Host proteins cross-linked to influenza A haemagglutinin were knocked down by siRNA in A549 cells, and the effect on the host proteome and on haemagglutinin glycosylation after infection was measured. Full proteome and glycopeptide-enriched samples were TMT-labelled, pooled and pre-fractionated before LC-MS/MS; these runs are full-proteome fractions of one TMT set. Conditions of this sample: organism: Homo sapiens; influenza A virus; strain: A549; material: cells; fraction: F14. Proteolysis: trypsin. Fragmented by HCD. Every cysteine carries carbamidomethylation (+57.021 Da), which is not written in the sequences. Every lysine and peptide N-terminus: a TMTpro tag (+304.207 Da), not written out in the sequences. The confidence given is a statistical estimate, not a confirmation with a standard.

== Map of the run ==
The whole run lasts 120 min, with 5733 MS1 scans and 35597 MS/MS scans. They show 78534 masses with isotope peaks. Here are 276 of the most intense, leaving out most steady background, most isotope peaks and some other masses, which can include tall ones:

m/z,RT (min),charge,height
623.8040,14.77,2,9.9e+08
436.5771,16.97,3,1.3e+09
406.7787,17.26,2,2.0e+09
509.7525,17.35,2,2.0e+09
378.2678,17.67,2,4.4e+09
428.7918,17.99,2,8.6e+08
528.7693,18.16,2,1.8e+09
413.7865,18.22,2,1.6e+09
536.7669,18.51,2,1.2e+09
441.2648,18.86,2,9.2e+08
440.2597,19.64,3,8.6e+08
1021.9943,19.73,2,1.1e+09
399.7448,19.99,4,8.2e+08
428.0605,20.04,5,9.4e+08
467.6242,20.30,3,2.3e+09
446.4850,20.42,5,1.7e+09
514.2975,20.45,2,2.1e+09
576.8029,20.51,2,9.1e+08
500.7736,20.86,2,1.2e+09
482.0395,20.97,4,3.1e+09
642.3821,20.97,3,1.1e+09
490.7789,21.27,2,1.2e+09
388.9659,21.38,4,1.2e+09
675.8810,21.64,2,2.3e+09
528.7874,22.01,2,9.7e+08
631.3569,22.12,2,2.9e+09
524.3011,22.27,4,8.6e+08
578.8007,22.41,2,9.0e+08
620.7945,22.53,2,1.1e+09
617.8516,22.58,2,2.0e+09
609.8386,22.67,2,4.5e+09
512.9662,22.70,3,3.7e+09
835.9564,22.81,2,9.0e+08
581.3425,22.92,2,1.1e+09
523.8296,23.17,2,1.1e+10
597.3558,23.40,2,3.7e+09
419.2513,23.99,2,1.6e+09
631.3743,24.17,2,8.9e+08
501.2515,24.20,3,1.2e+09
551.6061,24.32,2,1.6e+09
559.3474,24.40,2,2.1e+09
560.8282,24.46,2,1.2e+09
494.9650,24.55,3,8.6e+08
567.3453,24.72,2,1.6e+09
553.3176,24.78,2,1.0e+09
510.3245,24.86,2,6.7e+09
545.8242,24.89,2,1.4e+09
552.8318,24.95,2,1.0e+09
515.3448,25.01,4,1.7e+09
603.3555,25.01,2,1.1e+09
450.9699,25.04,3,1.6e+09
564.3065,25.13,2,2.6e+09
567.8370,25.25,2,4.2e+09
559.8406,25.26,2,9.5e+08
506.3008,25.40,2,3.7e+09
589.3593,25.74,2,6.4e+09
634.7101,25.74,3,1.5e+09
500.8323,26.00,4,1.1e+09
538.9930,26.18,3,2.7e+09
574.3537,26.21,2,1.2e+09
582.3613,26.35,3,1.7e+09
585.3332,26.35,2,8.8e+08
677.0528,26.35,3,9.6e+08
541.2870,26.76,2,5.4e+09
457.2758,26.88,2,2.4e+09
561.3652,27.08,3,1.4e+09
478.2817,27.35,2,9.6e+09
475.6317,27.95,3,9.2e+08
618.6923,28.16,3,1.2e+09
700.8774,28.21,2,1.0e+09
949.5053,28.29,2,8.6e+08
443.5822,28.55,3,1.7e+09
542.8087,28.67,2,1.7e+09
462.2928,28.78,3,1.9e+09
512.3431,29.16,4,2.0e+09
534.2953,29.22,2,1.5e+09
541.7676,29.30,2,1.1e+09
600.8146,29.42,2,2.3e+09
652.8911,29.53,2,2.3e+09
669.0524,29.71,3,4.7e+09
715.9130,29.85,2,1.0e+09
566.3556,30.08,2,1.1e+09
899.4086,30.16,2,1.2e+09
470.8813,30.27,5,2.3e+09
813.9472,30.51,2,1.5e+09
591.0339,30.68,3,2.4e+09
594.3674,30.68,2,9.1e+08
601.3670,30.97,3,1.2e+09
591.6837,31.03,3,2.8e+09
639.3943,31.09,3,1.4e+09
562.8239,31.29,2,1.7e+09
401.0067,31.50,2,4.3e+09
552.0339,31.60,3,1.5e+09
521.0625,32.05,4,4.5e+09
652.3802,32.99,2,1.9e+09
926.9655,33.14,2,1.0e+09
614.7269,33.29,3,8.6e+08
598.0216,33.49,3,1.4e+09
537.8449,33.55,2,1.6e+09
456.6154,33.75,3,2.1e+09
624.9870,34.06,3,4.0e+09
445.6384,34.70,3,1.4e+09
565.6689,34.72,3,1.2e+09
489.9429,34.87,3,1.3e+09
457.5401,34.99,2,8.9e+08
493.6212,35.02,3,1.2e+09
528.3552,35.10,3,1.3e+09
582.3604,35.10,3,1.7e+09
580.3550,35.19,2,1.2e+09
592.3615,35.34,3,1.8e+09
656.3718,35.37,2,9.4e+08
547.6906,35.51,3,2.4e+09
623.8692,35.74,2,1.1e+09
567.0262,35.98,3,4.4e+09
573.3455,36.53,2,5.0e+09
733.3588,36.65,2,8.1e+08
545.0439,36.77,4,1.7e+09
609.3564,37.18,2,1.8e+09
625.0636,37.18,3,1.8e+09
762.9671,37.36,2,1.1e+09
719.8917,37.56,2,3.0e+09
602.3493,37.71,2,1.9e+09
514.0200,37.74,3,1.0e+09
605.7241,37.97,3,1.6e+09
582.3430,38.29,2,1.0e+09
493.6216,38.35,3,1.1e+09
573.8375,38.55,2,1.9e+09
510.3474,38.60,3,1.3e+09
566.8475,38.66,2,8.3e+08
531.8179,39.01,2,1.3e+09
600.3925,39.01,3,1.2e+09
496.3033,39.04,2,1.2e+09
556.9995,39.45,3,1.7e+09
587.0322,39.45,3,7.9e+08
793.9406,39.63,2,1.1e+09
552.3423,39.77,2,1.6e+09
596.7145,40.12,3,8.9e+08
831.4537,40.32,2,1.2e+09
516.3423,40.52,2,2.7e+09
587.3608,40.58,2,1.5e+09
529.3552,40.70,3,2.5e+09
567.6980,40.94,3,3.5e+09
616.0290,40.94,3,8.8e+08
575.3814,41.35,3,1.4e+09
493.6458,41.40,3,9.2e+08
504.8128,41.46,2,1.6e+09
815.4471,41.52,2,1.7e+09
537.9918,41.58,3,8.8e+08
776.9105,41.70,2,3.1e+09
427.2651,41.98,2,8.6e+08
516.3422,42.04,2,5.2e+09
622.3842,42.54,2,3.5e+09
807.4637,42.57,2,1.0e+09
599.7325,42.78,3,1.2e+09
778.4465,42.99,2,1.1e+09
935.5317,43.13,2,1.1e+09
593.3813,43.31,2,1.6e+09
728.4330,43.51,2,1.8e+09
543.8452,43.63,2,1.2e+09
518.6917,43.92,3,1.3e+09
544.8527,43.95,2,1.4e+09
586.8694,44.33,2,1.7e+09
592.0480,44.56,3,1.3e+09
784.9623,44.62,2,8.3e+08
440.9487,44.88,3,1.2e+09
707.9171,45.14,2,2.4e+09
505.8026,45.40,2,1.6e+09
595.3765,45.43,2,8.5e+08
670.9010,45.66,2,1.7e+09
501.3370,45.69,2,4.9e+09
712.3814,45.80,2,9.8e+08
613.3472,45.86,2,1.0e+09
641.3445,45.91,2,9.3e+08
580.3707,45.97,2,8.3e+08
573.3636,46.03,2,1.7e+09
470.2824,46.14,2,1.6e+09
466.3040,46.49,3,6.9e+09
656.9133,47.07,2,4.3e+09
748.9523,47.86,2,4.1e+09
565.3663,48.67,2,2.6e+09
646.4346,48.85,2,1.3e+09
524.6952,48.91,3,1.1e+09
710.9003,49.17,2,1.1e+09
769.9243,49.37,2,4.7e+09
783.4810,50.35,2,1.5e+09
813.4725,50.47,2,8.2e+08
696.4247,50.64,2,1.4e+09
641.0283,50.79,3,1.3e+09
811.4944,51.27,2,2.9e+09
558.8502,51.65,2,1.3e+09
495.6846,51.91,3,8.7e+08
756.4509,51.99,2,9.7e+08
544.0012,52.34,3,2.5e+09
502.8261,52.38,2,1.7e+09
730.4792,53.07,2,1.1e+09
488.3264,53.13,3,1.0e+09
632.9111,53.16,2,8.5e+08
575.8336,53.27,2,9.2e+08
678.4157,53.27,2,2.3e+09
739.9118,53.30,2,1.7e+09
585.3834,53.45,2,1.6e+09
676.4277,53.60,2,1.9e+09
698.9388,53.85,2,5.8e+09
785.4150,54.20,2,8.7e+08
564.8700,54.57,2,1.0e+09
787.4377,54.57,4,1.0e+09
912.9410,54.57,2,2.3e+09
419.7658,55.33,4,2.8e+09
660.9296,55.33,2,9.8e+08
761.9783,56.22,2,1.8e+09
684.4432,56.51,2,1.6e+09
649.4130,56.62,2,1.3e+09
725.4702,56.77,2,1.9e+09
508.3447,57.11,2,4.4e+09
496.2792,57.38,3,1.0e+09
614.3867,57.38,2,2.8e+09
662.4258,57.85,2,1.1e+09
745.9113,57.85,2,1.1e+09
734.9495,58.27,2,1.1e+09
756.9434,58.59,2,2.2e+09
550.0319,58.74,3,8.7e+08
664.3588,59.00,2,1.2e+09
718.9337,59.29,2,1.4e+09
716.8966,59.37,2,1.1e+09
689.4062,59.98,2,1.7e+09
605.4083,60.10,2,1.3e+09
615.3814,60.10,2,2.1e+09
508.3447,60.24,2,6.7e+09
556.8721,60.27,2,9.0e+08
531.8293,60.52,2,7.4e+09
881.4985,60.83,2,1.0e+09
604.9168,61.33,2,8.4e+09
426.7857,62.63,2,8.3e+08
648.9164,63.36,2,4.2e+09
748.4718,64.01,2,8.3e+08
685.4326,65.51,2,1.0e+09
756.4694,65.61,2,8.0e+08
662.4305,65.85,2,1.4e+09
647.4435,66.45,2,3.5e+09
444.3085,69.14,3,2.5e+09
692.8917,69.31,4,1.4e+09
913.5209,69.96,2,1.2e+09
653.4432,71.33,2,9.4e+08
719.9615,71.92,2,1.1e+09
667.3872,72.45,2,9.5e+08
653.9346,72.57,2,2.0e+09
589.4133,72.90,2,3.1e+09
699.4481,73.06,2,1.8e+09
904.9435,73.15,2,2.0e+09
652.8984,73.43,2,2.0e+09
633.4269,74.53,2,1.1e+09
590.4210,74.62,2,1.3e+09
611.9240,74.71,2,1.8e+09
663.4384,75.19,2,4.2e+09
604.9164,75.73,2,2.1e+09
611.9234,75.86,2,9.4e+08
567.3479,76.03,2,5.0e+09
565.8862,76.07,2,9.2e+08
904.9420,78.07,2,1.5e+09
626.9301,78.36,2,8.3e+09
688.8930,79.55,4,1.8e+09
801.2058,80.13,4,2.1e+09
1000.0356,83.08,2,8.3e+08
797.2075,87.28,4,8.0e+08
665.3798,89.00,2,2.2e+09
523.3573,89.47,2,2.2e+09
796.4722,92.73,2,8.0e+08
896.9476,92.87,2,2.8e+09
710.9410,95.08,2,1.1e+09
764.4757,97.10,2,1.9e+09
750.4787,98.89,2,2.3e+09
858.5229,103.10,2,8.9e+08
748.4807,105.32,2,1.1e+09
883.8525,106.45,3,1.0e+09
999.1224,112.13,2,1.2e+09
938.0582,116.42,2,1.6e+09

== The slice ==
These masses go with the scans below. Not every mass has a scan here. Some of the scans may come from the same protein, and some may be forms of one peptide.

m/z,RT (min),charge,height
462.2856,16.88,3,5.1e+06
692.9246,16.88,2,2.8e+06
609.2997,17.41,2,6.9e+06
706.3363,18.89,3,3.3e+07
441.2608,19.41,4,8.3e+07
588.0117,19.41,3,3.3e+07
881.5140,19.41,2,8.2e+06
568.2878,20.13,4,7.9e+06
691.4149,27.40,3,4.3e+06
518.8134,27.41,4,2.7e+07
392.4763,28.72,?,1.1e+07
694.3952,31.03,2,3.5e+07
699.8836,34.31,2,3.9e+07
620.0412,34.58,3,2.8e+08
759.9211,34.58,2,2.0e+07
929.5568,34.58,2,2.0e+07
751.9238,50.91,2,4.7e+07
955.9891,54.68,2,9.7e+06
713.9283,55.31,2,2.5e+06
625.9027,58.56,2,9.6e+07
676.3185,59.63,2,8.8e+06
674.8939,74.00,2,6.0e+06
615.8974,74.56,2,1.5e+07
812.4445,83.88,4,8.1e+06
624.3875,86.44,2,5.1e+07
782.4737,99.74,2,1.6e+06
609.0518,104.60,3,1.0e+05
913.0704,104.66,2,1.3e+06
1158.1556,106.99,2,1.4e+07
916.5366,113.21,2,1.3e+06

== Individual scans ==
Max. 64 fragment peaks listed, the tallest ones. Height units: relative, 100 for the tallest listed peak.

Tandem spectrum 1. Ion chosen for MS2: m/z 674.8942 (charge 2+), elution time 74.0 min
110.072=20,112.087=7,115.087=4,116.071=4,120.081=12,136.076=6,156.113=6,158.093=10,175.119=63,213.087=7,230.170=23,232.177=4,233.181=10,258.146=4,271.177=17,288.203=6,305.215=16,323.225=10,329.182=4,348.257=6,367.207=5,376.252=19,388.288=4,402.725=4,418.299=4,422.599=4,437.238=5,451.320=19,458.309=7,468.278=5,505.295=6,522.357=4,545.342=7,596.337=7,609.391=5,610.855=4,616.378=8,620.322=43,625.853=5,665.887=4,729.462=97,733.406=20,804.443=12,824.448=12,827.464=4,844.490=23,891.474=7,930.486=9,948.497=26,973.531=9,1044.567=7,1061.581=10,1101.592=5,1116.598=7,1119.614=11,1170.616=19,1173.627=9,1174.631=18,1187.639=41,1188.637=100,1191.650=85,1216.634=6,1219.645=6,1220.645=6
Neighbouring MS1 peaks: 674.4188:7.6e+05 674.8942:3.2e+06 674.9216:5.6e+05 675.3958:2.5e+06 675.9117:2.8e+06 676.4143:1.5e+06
Fragment assignments:
ion	m/z
y1	175.119
y2	288.203
y4	458.309
y5	545.342
y6	616.378
y7	729.462
y8	844.490
y9	973.531
b1	376.252
b2	505.295
b3	620.322
b4	733.406
b5	804.443
b6	891.474
b7	948.497
b8	1061.581
y1-NH3	158.093
y2-NH3	271.177
y8-NH3	827.464
b7-H2O	930.486
a1	348.257
parent-H2O^2	665.887
internal SGI	258.146
internal LASG	329.182
immonium R-NH3	112.087
cleaved tag	305.215
Shortlist:
#1 AEDLASGILR (high)
From: ATPase family AAA domain-containing protein 2B (ATAD2B, Q9ULI0)

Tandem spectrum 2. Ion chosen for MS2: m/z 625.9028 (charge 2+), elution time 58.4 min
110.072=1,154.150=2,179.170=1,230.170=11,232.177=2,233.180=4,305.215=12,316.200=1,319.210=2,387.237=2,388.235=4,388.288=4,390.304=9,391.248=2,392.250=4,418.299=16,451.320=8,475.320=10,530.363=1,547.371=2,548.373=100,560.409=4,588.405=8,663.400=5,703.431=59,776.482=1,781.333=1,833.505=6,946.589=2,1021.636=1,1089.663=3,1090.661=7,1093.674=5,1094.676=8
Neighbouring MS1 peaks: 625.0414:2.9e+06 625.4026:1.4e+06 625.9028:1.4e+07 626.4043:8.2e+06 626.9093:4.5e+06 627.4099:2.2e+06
Fragment assignments: none made
Shortlist: unassigned

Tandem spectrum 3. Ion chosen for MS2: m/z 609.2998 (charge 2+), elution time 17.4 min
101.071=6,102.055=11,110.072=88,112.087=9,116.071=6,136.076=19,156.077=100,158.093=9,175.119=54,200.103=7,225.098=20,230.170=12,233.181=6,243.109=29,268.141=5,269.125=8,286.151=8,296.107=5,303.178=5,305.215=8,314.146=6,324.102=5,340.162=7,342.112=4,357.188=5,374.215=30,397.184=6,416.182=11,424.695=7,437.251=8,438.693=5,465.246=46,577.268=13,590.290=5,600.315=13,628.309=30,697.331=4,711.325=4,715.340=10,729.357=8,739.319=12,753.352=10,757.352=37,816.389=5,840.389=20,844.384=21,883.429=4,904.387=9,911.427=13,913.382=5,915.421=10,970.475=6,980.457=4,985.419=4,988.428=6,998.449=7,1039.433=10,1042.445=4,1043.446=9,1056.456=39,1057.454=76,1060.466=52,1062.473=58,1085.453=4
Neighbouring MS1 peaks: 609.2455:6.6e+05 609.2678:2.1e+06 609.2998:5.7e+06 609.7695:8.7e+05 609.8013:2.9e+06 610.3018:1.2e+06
Fragment assignments:
ion	m/z
y1	175.119
y2	303.178
y3	374.215
y5	590.290
y6	753.352
b1	465.246
b2	628.309
b3	715.340
b4	844.384
b5	915.421
y1-NH3	158.093
y2-NH3	286.151
y3-NH3	357.188
b3-H2O	697.331
a1	437.251
a2	600.315
a4	816.389
immonium Q	101.071
immonium E	102.055
immonium R-NH3	112.087
immonium Y	136.076
cleaved tag	305.215
Shortlist:
#1 CYSEAQR (high)
From: Low-density lipoprotein receptor-related protein 10 (LRP10, Q7Z4F1)

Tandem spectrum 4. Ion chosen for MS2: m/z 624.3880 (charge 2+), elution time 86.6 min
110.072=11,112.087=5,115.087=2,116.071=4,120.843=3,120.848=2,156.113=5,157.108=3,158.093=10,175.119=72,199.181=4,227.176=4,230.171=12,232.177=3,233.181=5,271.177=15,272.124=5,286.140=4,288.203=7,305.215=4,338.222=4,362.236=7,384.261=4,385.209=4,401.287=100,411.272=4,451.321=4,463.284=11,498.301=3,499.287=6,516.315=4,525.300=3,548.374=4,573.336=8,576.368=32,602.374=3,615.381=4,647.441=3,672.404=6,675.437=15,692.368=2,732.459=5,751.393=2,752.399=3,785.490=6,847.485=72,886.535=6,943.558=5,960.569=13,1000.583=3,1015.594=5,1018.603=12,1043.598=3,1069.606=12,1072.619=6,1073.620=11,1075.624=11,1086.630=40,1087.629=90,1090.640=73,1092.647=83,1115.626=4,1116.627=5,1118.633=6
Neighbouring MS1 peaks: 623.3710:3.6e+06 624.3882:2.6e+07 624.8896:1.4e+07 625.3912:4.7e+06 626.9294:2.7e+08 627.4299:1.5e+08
Fragment assignments:
ion	m/z
y1	175.119
y2	288.203
y3	401.287
y4	516.315
y5	573.336
y6	672.404
y7	785.490
y8	886.535
b1	362.236
b2	463.284
b3	576.368
b4	675.437
b5	732.459
b6	847.485
b7	960.569
y1-H2O	157.108
y1-NH3	158.093
y2-NH3	271.177
y3-NH3	384.261
y4-H2O	498.301
y4-NH3	499.287
a3	548.374
a4	647.441
parent-H2O^2	615.381
internal IL-CO	199.181
internal IL	227.176
internal VGD	272.124
internal GDI	286.140
internal LVGD	385.209
immonium R-NH3	112.087
cleaved tag	305.215
Shortlist:
#1 GTLVGDILR (high)
From: Protein arginine methyltransferase NDUFAF7, mitochondrial (NDUFAF7, Q7L592)

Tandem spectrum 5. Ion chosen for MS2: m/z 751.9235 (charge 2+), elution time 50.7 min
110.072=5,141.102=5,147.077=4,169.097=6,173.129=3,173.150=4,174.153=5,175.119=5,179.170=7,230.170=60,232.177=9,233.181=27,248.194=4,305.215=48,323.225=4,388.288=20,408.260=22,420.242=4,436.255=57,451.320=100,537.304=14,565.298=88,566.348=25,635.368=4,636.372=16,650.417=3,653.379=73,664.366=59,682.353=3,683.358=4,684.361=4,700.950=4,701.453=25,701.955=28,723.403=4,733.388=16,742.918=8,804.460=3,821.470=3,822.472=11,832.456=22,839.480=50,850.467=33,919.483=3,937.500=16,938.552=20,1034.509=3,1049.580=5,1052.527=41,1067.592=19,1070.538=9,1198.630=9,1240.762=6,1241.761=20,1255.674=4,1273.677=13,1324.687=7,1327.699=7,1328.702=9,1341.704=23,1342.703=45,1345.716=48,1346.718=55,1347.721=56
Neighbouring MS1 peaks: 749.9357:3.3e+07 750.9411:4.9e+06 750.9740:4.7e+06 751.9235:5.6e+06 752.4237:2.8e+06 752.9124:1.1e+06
Fragment assignments:
ion	m/z
y1	451.320
y2	566.348
y3	653.379
y5	839.480
y5^2	420.242
y6	938.552
y7	1067.592
b1	436.255
b2	565.298
b3	664.366
b5	850.467
b6	937.500
b7	1052.527
y3-H2O	635.368
y5-H2O	821.470
y7-H2O	1049.580
b4-H2O	733.388
b5-H2O	832.456
b6-H2O	919.483
b7-H2O	1034.509
a1	408.260
a2	537.304
a3	636.372
a5	822.472
parent-H2O^2	742.918
cleaved tag	305.215
Shortlist:
#1 MEVSVSDK (high)
From: N-acylneuraminate cytidylyltransferase (CMAS, Q8NFW8)

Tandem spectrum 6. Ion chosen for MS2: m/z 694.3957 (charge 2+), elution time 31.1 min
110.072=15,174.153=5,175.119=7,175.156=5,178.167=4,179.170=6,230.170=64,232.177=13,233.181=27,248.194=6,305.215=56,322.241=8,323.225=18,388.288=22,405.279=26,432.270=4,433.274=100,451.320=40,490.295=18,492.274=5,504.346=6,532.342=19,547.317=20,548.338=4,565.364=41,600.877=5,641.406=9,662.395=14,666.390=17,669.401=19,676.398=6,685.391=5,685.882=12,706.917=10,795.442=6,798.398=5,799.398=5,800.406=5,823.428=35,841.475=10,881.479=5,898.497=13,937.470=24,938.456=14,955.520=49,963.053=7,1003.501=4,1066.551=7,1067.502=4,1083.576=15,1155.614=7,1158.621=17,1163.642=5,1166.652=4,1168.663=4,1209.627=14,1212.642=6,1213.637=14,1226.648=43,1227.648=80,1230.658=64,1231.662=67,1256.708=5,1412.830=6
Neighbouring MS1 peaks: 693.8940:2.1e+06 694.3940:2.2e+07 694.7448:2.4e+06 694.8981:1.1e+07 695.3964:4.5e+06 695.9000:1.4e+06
Fragment assignments:
ion	m/z
y1	451.320
y2	565.364
y4	841.475
y5	898.497
y6	955.520
b1	433.274
b2	490.295
b3	547.317
b5	823.428
b6	937.470
y2-NH3	548.338
y3-H2O	676.398
a1	405.279
parent-H2O^2	685.391
parent-NH3^2	685.882
cleaved tag	305.215
Shortlist:
#1 QGGFENK (fairly high)
From: Gasdermin-E (GSDME, O60443)

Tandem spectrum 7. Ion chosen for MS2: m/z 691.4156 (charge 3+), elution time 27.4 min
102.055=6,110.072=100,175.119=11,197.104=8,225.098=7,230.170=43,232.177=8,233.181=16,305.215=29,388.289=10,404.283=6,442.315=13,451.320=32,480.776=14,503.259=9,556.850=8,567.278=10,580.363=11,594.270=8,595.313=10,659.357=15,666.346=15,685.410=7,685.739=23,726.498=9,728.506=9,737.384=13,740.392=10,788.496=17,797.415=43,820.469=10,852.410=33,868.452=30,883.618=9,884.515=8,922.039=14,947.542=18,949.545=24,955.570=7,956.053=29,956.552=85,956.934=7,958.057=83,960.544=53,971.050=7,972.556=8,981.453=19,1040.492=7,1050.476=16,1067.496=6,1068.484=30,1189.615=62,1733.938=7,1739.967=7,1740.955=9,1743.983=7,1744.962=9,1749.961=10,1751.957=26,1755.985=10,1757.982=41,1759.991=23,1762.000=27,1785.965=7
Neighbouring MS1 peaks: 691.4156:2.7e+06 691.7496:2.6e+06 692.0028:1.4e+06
Fragment assignments:
ion	m/z
y1	451.320
y2	883.618
y2^2	442.315
y4^2	556.850
b1	404.283
b4	788.496
b6	960.544
b6^2	480.776
b8	1189.615
b8^2	595.313
parent-H2O^3	685.410
parent-NH3^3	685.739
immonium E	102.055
cleaved tag	305.215
Shortlist:
#1 VRVEGDNDKK (high)
From: RNA-binding protein FXR2 (FXR2, P51116)

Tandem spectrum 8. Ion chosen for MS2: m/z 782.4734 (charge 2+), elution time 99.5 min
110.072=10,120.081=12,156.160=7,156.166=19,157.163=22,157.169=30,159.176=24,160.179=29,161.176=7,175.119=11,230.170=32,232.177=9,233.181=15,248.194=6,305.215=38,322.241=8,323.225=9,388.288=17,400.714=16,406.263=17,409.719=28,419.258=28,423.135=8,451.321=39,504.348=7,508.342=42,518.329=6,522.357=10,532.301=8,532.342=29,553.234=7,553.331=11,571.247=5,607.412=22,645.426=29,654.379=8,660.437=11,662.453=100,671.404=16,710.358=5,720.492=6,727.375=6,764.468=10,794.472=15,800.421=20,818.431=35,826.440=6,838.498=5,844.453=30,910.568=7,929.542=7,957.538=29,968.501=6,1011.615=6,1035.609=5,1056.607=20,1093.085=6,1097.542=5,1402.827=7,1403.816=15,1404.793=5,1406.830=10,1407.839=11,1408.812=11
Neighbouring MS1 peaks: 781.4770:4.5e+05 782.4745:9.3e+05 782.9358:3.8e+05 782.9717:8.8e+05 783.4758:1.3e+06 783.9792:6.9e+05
Fragment assignments:
ion	m/z
y1	451.321
y2	508.342
y3	607.412
y4	720.492
y5	910.568
y6	1011.615
b1	406.263
b2	553.331
b3	654.379
b4	844.453
b5	957.538
b6	1056.607
b4-H2O	826.440
a5	929.542
immonium F	120.081
cleaved tag	305.215
Shortlist:
#1 TFTW(kyn)LVGK (fairly high)
From: Unconventional myosin-Ic (MYO1C, O00159)

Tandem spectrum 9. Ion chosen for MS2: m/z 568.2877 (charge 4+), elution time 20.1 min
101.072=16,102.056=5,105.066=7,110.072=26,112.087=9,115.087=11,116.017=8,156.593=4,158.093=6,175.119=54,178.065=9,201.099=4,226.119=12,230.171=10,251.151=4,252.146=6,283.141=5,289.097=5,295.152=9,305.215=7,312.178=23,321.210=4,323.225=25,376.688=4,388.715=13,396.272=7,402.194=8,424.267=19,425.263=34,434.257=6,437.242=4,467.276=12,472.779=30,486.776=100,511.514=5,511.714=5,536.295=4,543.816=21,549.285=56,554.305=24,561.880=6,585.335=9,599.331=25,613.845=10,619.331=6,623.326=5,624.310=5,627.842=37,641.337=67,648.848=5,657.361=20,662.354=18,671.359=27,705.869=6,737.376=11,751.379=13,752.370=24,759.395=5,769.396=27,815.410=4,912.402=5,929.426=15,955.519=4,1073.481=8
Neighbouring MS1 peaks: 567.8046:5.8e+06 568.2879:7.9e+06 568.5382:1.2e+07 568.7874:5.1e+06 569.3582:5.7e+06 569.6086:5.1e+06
Fragment assignments:
ion	m/z
y1	175.119
y2	312.178
y2^2	156.593
y3	425.263
y4	554.305
y5	641.337
y6	769.396
y7	929.426
y9	1073.481
b1	434.257
b2	549.285
b4^2	388.715
b5^2	437.242
b6^2	486.776
b8^2	599.331
b9^2	627.842
b10^2	671.359
b11^2	751.379
b12^2	815.410
y1-NH3	158.093
y2-NH3	295.152
y4-H2O	536.295
y5-H2O	623.326
y5-NH3	624.310
y6-NH3	752.370
y6-NH3^2	376.688
y7-NH3	912.402
b4-NH3	759.395
b6-NH3	955.519
b9-NH3^2	619.331
b10-H2O^2	662.354
internal PQ	226.119
internal LH	251.151
internal PQG	283.141
internal CQ	289.097
internal ARPV	424.267
immonium Q	101.072
immonium E	102.056
immonium H	110.072
immonium R-NH3	112.087
cleaved tag	305.215
Shortlist:
#1 EDARPVPQGSCQSELHR (high)
From: Insulin-like growth factor-binding protein 4 (IGFBP4, P22692)

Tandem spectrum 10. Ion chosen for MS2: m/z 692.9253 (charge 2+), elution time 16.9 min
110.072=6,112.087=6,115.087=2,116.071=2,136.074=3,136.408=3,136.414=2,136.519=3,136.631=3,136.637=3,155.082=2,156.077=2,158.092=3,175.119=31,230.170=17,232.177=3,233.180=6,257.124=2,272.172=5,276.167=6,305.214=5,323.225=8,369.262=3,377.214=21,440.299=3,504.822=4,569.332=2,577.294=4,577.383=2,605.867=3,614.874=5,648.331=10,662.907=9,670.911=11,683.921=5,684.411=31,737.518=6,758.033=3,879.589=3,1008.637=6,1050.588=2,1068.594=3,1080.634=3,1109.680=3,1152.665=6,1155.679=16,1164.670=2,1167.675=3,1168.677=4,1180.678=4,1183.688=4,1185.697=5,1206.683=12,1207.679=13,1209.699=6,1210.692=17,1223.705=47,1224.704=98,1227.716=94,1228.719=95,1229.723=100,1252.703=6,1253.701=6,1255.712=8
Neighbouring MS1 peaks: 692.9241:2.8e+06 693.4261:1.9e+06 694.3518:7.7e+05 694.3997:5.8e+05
Fragment assignments:
ion	m/z
y1	175.119
y2	276.167
y3	377.214
y5	577.294
y6	648.331
b1	737.518
b3	879.589
b4	1008.637
b4^2	504.822
b5	1109.680
b6^2	605.867
y1-NH3	158.092
parent-H2O^2	683.921
parent-NH3^2	684.411
immonium R-NH3	112.087
cleaved tag	305.214
Shortlist:
#1 KAAETTR (high)
From: Histone-lysine N-methyltransferase SETMAR (SETMAR, Q53H47)

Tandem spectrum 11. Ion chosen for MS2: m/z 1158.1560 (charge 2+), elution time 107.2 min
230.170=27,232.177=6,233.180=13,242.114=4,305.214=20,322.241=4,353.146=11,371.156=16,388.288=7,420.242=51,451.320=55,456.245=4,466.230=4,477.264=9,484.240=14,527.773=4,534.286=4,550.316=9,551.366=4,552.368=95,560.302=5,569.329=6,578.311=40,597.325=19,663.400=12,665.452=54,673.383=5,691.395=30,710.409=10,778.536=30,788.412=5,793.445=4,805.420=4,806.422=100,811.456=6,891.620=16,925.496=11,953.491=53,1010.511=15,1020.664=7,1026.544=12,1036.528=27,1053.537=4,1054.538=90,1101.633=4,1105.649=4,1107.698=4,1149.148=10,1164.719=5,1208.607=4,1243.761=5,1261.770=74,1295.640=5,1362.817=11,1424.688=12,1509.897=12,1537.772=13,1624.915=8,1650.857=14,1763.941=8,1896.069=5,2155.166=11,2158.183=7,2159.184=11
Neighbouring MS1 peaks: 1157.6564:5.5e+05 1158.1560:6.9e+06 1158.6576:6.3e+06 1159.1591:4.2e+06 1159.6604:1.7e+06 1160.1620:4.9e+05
Fragment assignments:
ion	m/z
y1	451.320
y2	552.368
y3	665.452
y4	778.536
y5	891.620
y6	1020.664
y7	1107.698
y8	1164.719
y9	1261.770
y10	1362.817
y11	1509.897
y12	1624.915
y15	1896.069
b1	420.242
b2	477.264
b3	578.311
b4	691.395
b5	806.422
b6	953.491
b7	1054.538
b9	1208.607
b10	1295.640
b11	1424.688
b12	1537.772
b13	1650.857
b14	1763.941
y9-H2O	1243.761
b3-H2O	560.302
b4-H2O	673.383
b5-H2O	788.412
b7-H2O	1036.528
a3	550.316
a4	663.400
a6	925.496
a7	1026.544
parent-H2O^2	1149.148
internal PGS	242.114
internal PGSE	371.156
internal PGSEL	484.240
internal PGSELL	597.325
cleaved tag	305.214
Shortlist:
#1 DGTIDFTPGSELLITK (high)
From: Unconventional myosin-Ic (MYO1C, O00159)

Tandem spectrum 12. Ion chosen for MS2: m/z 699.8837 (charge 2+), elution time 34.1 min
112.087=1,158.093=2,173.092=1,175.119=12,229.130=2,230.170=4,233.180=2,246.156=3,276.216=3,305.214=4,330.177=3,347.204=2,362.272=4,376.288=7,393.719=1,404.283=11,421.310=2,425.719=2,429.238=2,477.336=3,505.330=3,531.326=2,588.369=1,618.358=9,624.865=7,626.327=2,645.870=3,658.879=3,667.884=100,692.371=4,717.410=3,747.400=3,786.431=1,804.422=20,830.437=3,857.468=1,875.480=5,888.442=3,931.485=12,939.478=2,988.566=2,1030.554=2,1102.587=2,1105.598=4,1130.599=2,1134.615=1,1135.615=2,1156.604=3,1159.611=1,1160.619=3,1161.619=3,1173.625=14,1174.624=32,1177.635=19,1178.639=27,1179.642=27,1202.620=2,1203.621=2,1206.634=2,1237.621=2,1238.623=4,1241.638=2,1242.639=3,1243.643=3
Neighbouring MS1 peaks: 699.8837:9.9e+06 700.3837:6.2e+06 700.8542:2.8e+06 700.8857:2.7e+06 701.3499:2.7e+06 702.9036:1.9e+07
Fragment assignments:
ion	m/z
y1	175.119
y2	246.156
y3	347.204
y5	531.326
y6	618.358
y7	747.400
b1	404.283
b2	505.330
b6	939.478
y1-NH3	158.093
y2-NH3	229.130
y3-NH3	330.177
y8-CH4SO	830.437
y9-CH4SO	931.485
b3-CH4SO	588.369
b4-CH4SO	717.410
b6-CH4SO	875.480
b7-CH4SO	988.566
b9-H2O	1206.634
a1	376.288
a2	477.336
parent-CH4SO^2	667.884
immonium R-NH3	112.087
cleaved tag	305.214
Shortlist:
#1 VTM(ox)ESALTAR (high)
From: Unconventional myosin-Ic (MYO1C, O00159)

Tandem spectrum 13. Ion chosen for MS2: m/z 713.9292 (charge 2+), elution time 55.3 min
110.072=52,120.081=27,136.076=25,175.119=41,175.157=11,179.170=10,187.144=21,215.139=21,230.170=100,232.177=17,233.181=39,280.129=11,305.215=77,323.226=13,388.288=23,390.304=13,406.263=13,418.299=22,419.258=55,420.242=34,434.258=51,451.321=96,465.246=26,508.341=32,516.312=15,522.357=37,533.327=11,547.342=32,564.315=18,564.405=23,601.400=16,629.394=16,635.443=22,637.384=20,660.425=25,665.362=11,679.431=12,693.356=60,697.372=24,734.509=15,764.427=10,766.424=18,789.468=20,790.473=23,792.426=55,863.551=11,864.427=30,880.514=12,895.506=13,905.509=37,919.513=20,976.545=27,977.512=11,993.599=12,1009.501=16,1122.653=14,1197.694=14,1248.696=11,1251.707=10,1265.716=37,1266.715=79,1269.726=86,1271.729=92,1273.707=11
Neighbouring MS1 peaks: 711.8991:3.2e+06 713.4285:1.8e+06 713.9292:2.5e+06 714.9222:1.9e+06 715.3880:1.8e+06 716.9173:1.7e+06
Fragment assignments:
ion	m/z
y1	451.321
y2	522.357
y3	635.443
y4	734.509
y5	863.551
b1	465.246
b2	564.315
b3	693.356
b4	792.426
b5	905.509
b6	976.545
a3	665.362
a4	764.427
cleaved tag	305.215
Shortlist:
#1 CVEVIAK (fairly high)
From: F-box/LRR-repeat protein 17 (FBXL17, Q9UF56)

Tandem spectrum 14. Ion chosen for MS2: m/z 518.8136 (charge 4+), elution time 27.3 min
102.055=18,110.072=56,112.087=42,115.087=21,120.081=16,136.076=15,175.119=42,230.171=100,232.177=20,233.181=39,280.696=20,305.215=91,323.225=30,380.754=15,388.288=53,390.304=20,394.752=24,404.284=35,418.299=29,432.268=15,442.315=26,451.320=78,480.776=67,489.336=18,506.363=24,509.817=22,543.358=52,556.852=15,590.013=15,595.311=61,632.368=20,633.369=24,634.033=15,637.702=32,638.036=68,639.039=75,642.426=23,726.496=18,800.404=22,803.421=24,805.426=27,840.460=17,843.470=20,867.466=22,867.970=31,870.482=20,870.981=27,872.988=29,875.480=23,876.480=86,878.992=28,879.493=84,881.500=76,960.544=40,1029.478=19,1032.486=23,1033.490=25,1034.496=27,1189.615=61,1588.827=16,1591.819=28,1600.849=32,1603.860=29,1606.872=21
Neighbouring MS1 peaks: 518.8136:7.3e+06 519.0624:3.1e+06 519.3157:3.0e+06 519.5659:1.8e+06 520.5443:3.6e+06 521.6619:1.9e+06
The same neutral mass as scan 7, in a different charge state and at about the same time. The peaks in common include that scan's b1, b6, b6^2, b8, b8^2, y1, y2^2 and y4^2.
Fragment assignments:
ion	m/z
y1	451.320
y2^2	442.315
y4^2	556.852
b1	404.284
b2^2	280.696
b4^2	394.752
b6	960.544
b6^2	480.776
b8	1189.615
b8^2	595.311
b2-NH3	543.358
b3-NH3	642.426
immonium E	102.055
immonium R-NH3	112.087
cleaved tag	305.215
Shortlist:
#1 VRVEGDNDKK (high)
From: RNA-binding protein FXR2 (FXR2, P51116)

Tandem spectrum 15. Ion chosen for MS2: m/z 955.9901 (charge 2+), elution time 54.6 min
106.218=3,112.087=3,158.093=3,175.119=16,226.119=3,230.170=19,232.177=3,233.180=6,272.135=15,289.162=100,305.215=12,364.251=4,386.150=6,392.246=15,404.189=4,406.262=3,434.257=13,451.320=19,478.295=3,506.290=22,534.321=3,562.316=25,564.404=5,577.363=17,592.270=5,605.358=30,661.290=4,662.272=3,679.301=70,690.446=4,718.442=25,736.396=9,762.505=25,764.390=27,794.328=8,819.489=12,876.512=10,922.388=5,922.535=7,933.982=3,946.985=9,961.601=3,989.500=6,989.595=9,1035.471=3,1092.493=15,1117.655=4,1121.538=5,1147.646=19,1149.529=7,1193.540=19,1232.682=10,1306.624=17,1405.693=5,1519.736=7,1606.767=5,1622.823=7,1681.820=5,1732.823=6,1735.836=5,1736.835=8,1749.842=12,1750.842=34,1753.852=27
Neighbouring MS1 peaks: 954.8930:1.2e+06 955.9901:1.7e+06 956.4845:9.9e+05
Fragment assignments:
ion	m/z
y1	175.119
y2	289.162
y3	404.189
y5	592.270
y6	679.301
y7	794.328
y8	922.388
y9	1035.471
y10	1092.493
y11	1193.540
y12	1306.624
y13	1405.693
y14	1519.736
b1	392.246
b2	506.290
b3	605.358
b4	718.442
b5	819.489
b6	876.512
b7	989.595
b8	1117.655
b9	1232.682
b13	1622.823
y1-NH3	158.093
y2-NH3	272.135
y6-H2O	661.290
y6-NH3	662.272
a1	364.251
a2	478.295
a3	577.363
a4	690.446
a7	961.601
parent-H2O^2	946.985
immonium R-NH3	112.087
cleaved tag	305.215
Shortlist:
#1 SNVLTGLQDSSTDNR (high)
From: E3 SUMO-protein ligase CBX4 (CBX4, O00257)

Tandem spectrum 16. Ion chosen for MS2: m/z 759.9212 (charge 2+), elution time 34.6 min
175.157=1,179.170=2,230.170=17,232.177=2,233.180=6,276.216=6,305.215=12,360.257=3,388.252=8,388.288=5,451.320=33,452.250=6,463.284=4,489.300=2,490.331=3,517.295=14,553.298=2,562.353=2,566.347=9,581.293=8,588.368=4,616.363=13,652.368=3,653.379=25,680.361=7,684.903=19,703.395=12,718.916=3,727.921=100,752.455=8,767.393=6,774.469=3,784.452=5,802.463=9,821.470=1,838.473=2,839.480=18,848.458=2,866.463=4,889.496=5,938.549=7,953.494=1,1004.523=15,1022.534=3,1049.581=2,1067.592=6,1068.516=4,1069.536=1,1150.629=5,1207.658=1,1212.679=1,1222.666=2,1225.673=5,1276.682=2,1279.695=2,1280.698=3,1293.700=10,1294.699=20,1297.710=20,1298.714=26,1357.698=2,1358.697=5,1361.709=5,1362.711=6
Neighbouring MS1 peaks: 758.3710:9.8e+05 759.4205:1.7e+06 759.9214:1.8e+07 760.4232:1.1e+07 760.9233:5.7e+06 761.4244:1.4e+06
Compared with scan 5, the neutral mass is about 16.00 Da heavier. Shared peaks include scan 5's y1, y2, y3, y5, y6 and y7. Shifted by that mass: that scan's b1 to 452.250, b2 to 581.293, b3 to 680.361, b5 to 866.463, b6 to 953.494.
Fragment assignments:
ion	m/z
y1	451.320
y2	566.347
y3	653.379
y5	839.480
y6	938.549
y7	1067.592
b1	452.250
b2	581.293
b3	680.361
b4	767.393
b5	866.463
b6	953.494
b7	1068.516
y5-H2O	821.470
y7-H2O	1049.581
b2-CH4SO	517.295
b3-CH4SO	616.363
b4-CH4SO	703.395
b5-CH4SO	802.463
b5-H2O	848.458
b6-CH4SO	889.496
b7-CH4SO	1004.523
a2	553.298
a3	652.368
a5	838.473
parent-CH4SO^2	727.921
cleaved tag	305.215
Shortlist:
#1 M(ox)EVSVSDK (high)
From: N-acylneuraminate cytidylyltransferase (CMAS, Q8NFW8)

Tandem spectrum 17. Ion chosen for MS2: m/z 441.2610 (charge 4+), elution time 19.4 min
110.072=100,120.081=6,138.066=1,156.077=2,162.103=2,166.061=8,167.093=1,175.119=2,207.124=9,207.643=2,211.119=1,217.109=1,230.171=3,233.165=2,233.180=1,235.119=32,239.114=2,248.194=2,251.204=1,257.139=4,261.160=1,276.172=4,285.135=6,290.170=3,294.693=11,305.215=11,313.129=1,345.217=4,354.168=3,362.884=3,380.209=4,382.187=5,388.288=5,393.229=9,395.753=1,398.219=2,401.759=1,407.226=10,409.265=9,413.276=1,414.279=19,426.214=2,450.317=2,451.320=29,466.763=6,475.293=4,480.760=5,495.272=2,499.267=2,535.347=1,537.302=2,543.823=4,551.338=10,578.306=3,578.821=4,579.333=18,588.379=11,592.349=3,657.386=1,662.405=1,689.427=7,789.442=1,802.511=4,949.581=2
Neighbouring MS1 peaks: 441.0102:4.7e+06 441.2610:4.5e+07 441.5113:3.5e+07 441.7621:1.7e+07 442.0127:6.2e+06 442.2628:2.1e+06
Fragment assignments:
ion	m/z
y1	451.320
y2	588.379
y2^2	294.693
y3	689.427
y3^2	345.217
y4	802.511
y4^2	401.759
y5	949.581
y5^2	475.293
y6^2	543.823
y6^3	362.884
y7^2	592.349
b2	579.333
b2^2	290.170
b4^2	407.226
b5^2	480.760
b6^2	537.302
b4-H2O^2	398.219
b7-H2O^2	578.821
a1	414.279
a2	551.338
internal HP-CO	207.124
internal TH-CO	211.119
internal FL-CO	233.165
internal HP	235.119
internal TH	239.114
internal HF-CO	257.139
internal FL	261.160
internal HF	285.135
internal PHF	382.187
internal PHFL	495.272
internal HFLT	499.267
immonium H	110.072
immonium F	120.081
cleaved tag	305.215
Shortlist:
#1 HHPHFLTHK (high)
From: Unconventional myosin-Ic (MYO1C, O00159)

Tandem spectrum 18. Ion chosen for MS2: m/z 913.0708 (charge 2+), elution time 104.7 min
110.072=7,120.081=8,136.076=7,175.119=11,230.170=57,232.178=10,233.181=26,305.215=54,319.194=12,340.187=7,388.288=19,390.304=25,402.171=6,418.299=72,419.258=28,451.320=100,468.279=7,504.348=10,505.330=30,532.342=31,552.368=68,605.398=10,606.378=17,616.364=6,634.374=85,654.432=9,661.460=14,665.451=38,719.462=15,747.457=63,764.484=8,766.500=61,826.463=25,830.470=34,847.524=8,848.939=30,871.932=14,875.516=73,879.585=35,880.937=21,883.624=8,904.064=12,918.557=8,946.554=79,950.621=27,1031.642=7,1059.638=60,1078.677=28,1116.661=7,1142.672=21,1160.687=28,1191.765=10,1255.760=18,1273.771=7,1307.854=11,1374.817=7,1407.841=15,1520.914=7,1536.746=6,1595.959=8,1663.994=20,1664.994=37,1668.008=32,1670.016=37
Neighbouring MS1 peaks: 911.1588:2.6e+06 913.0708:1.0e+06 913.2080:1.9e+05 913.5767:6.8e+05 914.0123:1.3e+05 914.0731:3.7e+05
Fragment assignments:
ion	m/z
y1	451.320
y2	552.368
y3	665.451
y4	766.500
y5	879.585
y6	950.621
y7	1078.677
y8	1191.765
y10	1407.841
b1	418.299
b2	505.330
b3	634.374
b4	747.457
b5	875.516
b6	946.554
b7	1059.638
b8	1160.687
b9	1273.771
b10	1374.817
b3-H2O	616.364
b8-H2O	1142.672
b9-H2O	1255.760
a1	390.304
a3	606.378
a4	719.462
a5	847.524
a6	918.557
a7	1031.642
parent-H2O^2	904.064
cleaved tag	305.215
Shortlist:
#1 LSEIQALTLTK (high)
From: Protein arginine methyltransferase NDUFAF7, mitochondrial (NDUFAF7, Q7L592)

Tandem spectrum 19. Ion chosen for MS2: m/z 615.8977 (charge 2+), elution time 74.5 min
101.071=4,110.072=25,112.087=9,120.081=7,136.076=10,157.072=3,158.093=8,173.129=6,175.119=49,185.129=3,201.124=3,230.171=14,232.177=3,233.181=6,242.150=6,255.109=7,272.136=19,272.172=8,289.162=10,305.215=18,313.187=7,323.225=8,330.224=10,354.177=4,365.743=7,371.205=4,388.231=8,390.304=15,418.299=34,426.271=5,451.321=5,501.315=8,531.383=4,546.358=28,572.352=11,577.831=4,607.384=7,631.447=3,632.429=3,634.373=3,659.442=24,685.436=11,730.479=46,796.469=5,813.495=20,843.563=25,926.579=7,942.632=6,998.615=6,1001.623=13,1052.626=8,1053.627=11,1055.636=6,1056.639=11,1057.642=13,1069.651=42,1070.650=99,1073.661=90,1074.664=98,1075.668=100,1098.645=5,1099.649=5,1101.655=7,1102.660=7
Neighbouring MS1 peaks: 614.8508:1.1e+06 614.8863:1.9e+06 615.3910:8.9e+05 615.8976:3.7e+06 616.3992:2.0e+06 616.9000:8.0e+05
Fragment assignments:
ion	m/z
y1	175.119
y2	289.162
y3	388.231
y4	501.315
y5	572.352
y6	685.436
y7	813.495
b1	418.299
b2	546.358
b3	659.442
b4	730.479
b5	843.563
b6	942.632
y1-NH3	158.093
y2-NH3	272.136
y3-NH3	371.205
y7-NH3	796.469
a1	390.304
a3	631.447
parent-NH3^2	607.384
internal QLA	313.187
internal QLAL	426.271
immonium Q	101.071
immonium R-NH3	112.087
cleaved tag	305.215
Shortlist:
#1 LQLALVNR (high)
From: Histone-lysine N-methyltransferase SETMAR (SETMAR, Q53H47)

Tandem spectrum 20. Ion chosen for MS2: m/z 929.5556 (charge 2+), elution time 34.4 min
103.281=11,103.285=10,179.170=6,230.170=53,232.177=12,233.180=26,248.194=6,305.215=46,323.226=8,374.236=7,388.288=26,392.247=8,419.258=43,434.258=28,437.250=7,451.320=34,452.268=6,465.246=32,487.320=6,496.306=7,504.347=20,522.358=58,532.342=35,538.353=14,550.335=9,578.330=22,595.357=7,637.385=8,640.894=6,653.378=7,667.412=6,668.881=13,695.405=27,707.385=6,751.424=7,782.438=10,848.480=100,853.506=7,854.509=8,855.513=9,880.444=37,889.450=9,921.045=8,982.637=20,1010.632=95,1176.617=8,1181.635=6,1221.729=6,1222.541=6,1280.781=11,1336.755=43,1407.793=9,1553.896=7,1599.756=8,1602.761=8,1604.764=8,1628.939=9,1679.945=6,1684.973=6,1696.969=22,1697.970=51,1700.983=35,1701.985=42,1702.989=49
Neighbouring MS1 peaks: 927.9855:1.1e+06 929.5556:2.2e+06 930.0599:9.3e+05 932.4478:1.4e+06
Fragment assignments:
ion	m/z
y1	451.320
y2	522.358
y3	637.385
y4	751.424
y5	848.480
y6	1280.781
y6^2	640.894
b1	465.246
b2	578.330
b3	1010.632
b5	1221.729
b6	1336.755
b6^2	668.881
b7	1407.793
y2-H2O	504.347
a1	437.250
a2	550.335
a3	982.637
parent-NH3^2	921.045
cleaved tag	305.215
Shortlist:
#1 CIKPNDAK (high)
From: Unconventional myosin-Ic (MYO1C, O00159)

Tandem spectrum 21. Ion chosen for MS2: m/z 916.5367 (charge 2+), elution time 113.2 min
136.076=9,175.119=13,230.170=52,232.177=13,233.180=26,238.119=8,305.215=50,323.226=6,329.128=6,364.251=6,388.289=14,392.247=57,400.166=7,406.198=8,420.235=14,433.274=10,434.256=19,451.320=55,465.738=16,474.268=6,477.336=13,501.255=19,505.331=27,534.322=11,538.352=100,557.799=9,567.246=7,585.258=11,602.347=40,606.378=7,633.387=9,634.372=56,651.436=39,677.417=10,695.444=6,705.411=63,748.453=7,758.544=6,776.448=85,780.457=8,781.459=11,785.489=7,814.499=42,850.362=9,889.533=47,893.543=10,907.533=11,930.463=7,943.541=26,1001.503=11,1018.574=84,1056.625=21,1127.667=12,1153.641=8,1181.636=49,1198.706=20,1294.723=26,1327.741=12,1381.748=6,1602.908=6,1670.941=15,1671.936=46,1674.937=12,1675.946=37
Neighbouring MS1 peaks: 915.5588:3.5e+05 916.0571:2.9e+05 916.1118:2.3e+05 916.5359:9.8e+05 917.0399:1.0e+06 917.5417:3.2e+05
Fragment assignments:
ion	m/z
y1	451.320
y2	538.352
y3	651.436
y4	814.499
y5	943.541
y6	1056.625
y7	1127.667
y8	1198.706
y9	1327.741
b1	392.247
b2	505.331
b3	634.372
b4	705.411
b5	776.448
b6	889.533
b7	1018.574
b8	1181.636
b9	1294.723
b10	1381.748
a1	364.251
a2	477.336
a3	606.378
a4	677.417
a5	748.453
a8	1153.641
parent-H2O^2	907.533
internal LEY	406.198
immonium Y	136.076
cleaved tag	305.215
Shortlist:
#1 SIEAALEYISK (high)
From: Serine/threonine-protein kinase LATS2 (LATS2, Q9NRM7)

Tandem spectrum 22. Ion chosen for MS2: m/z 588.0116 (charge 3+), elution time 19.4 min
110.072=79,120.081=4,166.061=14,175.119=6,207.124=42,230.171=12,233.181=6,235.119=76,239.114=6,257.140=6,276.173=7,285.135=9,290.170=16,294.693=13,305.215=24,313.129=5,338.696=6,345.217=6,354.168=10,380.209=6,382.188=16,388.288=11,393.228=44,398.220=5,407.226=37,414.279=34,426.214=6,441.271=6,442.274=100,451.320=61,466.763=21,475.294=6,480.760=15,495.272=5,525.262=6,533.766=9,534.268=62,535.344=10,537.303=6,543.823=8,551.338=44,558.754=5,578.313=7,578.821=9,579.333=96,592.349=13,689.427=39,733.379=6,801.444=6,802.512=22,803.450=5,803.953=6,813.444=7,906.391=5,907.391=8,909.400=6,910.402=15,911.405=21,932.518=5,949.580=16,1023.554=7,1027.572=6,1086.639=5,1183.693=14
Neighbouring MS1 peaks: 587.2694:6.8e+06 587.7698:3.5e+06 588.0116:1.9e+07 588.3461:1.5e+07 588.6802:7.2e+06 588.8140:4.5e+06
The same neutral mass as scan 17, at another charge and at about the same time. Recurring here: scan 17's y2^2, y3, y3^2, y4, y5, y5^2, y6^2 and y7^2.
Fragment assignments:
ion	m/z
y1	451.320
y2^2	294.693
y3	689.427
y3^2	345.217
y4	802.512
y5	949.580
y5^2	475.294
y6	1086.639
y6^2	543.823
y7	1183.693
y7^2	592.349
b1	442.274
b2	579.333
b2^2	290.170
b3^2	338.696
b4	813.444
b4^2	407.226
b5^2	480.760
b6^2	537.303
b4-H2O^2	398.220
b7-H2O^2	578.821
a1	414.279
a2	551.338
internal HP-CO	207.124
internal HP	235.119
internal TH	239.114
internal HF-CO	257.140
internal HF	285.135
internal PHF	382.188
internal PHFL	495.272
internal PHFLTH	733.379
immonium H	110.072
immonium F	120.081
cleaved tag	305.215
Shortlist:
#1 HHPHFLTHK (high)
From: Unconventional myosin-Ic (MYO1C, O00159)

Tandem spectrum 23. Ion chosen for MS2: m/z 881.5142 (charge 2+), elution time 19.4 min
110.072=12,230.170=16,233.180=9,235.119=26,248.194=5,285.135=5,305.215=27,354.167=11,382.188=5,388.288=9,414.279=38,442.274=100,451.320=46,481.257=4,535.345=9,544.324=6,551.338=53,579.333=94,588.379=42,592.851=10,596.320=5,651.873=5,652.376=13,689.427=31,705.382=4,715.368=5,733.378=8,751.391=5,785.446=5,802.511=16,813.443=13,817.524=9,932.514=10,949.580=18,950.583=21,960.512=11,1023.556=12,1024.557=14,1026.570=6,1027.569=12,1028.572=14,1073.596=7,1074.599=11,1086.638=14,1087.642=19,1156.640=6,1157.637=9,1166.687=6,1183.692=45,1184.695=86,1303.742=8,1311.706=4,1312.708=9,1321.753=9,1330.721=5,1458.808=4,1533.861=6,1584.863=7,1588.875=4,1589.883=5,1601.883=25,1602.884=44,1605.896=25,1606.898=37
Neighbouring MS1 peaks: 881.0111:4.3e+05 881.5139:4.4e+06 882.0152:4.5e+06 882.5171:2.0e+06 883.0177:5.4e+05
The same neutral mass as scan 22, in a different charge state and at about the same time. The peaks in common include that scan's b2, b4, y1, y3, y4, y5, y6 and y7.
Fragment assignments:
ion	m/z
y1	451.320
y2	588.379
y3	689.427
y4	802.511
y5	949.580
y6	1086.638
y7	1183.692
b1	442.274
b2	579.333
b4	813.443
b5	960.512
b6	1073.596
b8	1311.706
y8-H2O^2	651.873
b7-H2O	1156.640
a1	414.279
a2	551.338
a4	785.446
a5	932.514
internal HP	235.119
internal HF	285.135
internal PHF	382.188
internal PHFLT	596.320
internal PHFLTH	733.378
immonium H	110.072
cleaved tag	305.215
y5 isotope	950.583
y6 isotope	1087.642
Shortlist:
#1 HHPHFLTHK (high)
From: Unconventional myosin-Ic (MYO1C, O00159)

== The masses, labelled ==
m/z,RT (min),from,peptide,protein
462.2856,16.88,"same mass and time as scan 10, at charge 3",KAAETTR,SETMAR
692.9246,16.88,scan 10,KAAETTR,SETMAR
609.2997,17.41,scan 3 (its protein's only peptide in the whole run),CYSEAQR,LRP10 (rests on one peptide)
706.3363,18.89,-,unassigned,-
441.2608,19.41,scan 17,HHPHFLTHK,MYO1C
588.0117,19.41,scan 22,HHPHFLTHK,MYO1C
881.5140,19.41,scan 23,HHPHFLTHK,MYO1C
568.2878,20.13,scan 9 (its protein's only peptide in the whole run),EDARPVPQGSCQSELHR,IGFBP4 (rests on one peptide)
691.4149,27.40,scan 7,VRVEGDNDKK,FXR2
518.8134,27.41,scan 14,VRVEGDNDKK,FXR2
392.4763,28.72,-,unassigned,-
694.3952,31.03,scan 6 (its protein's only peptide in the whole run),QGGFENK,GSDME (rests on one peptide)
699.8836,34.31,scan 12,VTM(ox)ESALTAR,MYO1C
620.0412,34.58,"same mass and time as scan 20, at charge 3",CIKPNDAK,MYO1C
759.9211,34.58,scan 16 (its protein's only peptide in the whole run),M(ox)EVSVSDK,CMAS (rests on one peptide)
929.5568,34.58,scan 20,CIKPNDAK,MYO1C
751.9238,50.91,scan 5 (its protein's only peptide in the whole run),MEVSVSDK,CMAS (rests on one peptide)
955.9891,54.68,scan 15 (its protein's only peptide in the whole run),SNVLTGLQDSSTDNR,CBX4 (rests on one peptide)
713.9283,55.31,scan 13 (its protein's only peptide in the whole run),CVEVIAK,FBXL17 (rests on one peptide)
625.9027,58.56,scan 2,unassigned,-
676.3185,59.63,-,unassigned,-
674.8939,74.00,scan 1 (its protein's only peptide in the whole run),AEDLASGILR,ATAD2B (rests on one peptide)
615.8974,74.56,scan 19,LQLALVNR,SETMAR
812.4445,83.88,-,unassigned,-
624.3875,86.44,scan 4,GTLVGDILR,NDUFAF7
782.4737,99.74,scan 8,TFTW(kyn)LVGK,MYO1C
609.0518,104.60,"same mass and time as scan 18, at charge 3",LSEIQALTLTK,NDUFAF7
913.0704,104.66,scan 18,LSEIQALTLTK,NDUFAF7
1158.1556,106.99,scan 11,DGTIDFTPGSELLITK,MYO1C
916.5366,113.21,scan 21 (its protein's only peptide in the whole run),SIEAALEYISK,LATS2 (rests on one peptide)

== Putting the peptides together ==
- Scans 4 and 18: 2 peptides of Protein arginine methyltransferase NDUFAF7, mitochondrial (NDUFAF7, Q7L592). These scans cover residues 128-136 and 161-171 of its 441 residues.
- Scans 8, 11, 12, 17, 20, 22 and 23: 5 peptides of Unconventional myosin-Ic (MYO1C, O00159). These scans cover residues 34-43, 389-396, 519-527, 625-632 and 1032-1047 of its 1063 residues.
- Scans 10 and 19: 2 peptides of Histone-lysine N-methyltransferase SETMAR (SETMAR, Q53H47). These scans cover residues 364-370 and 573-580 of its 684 residues.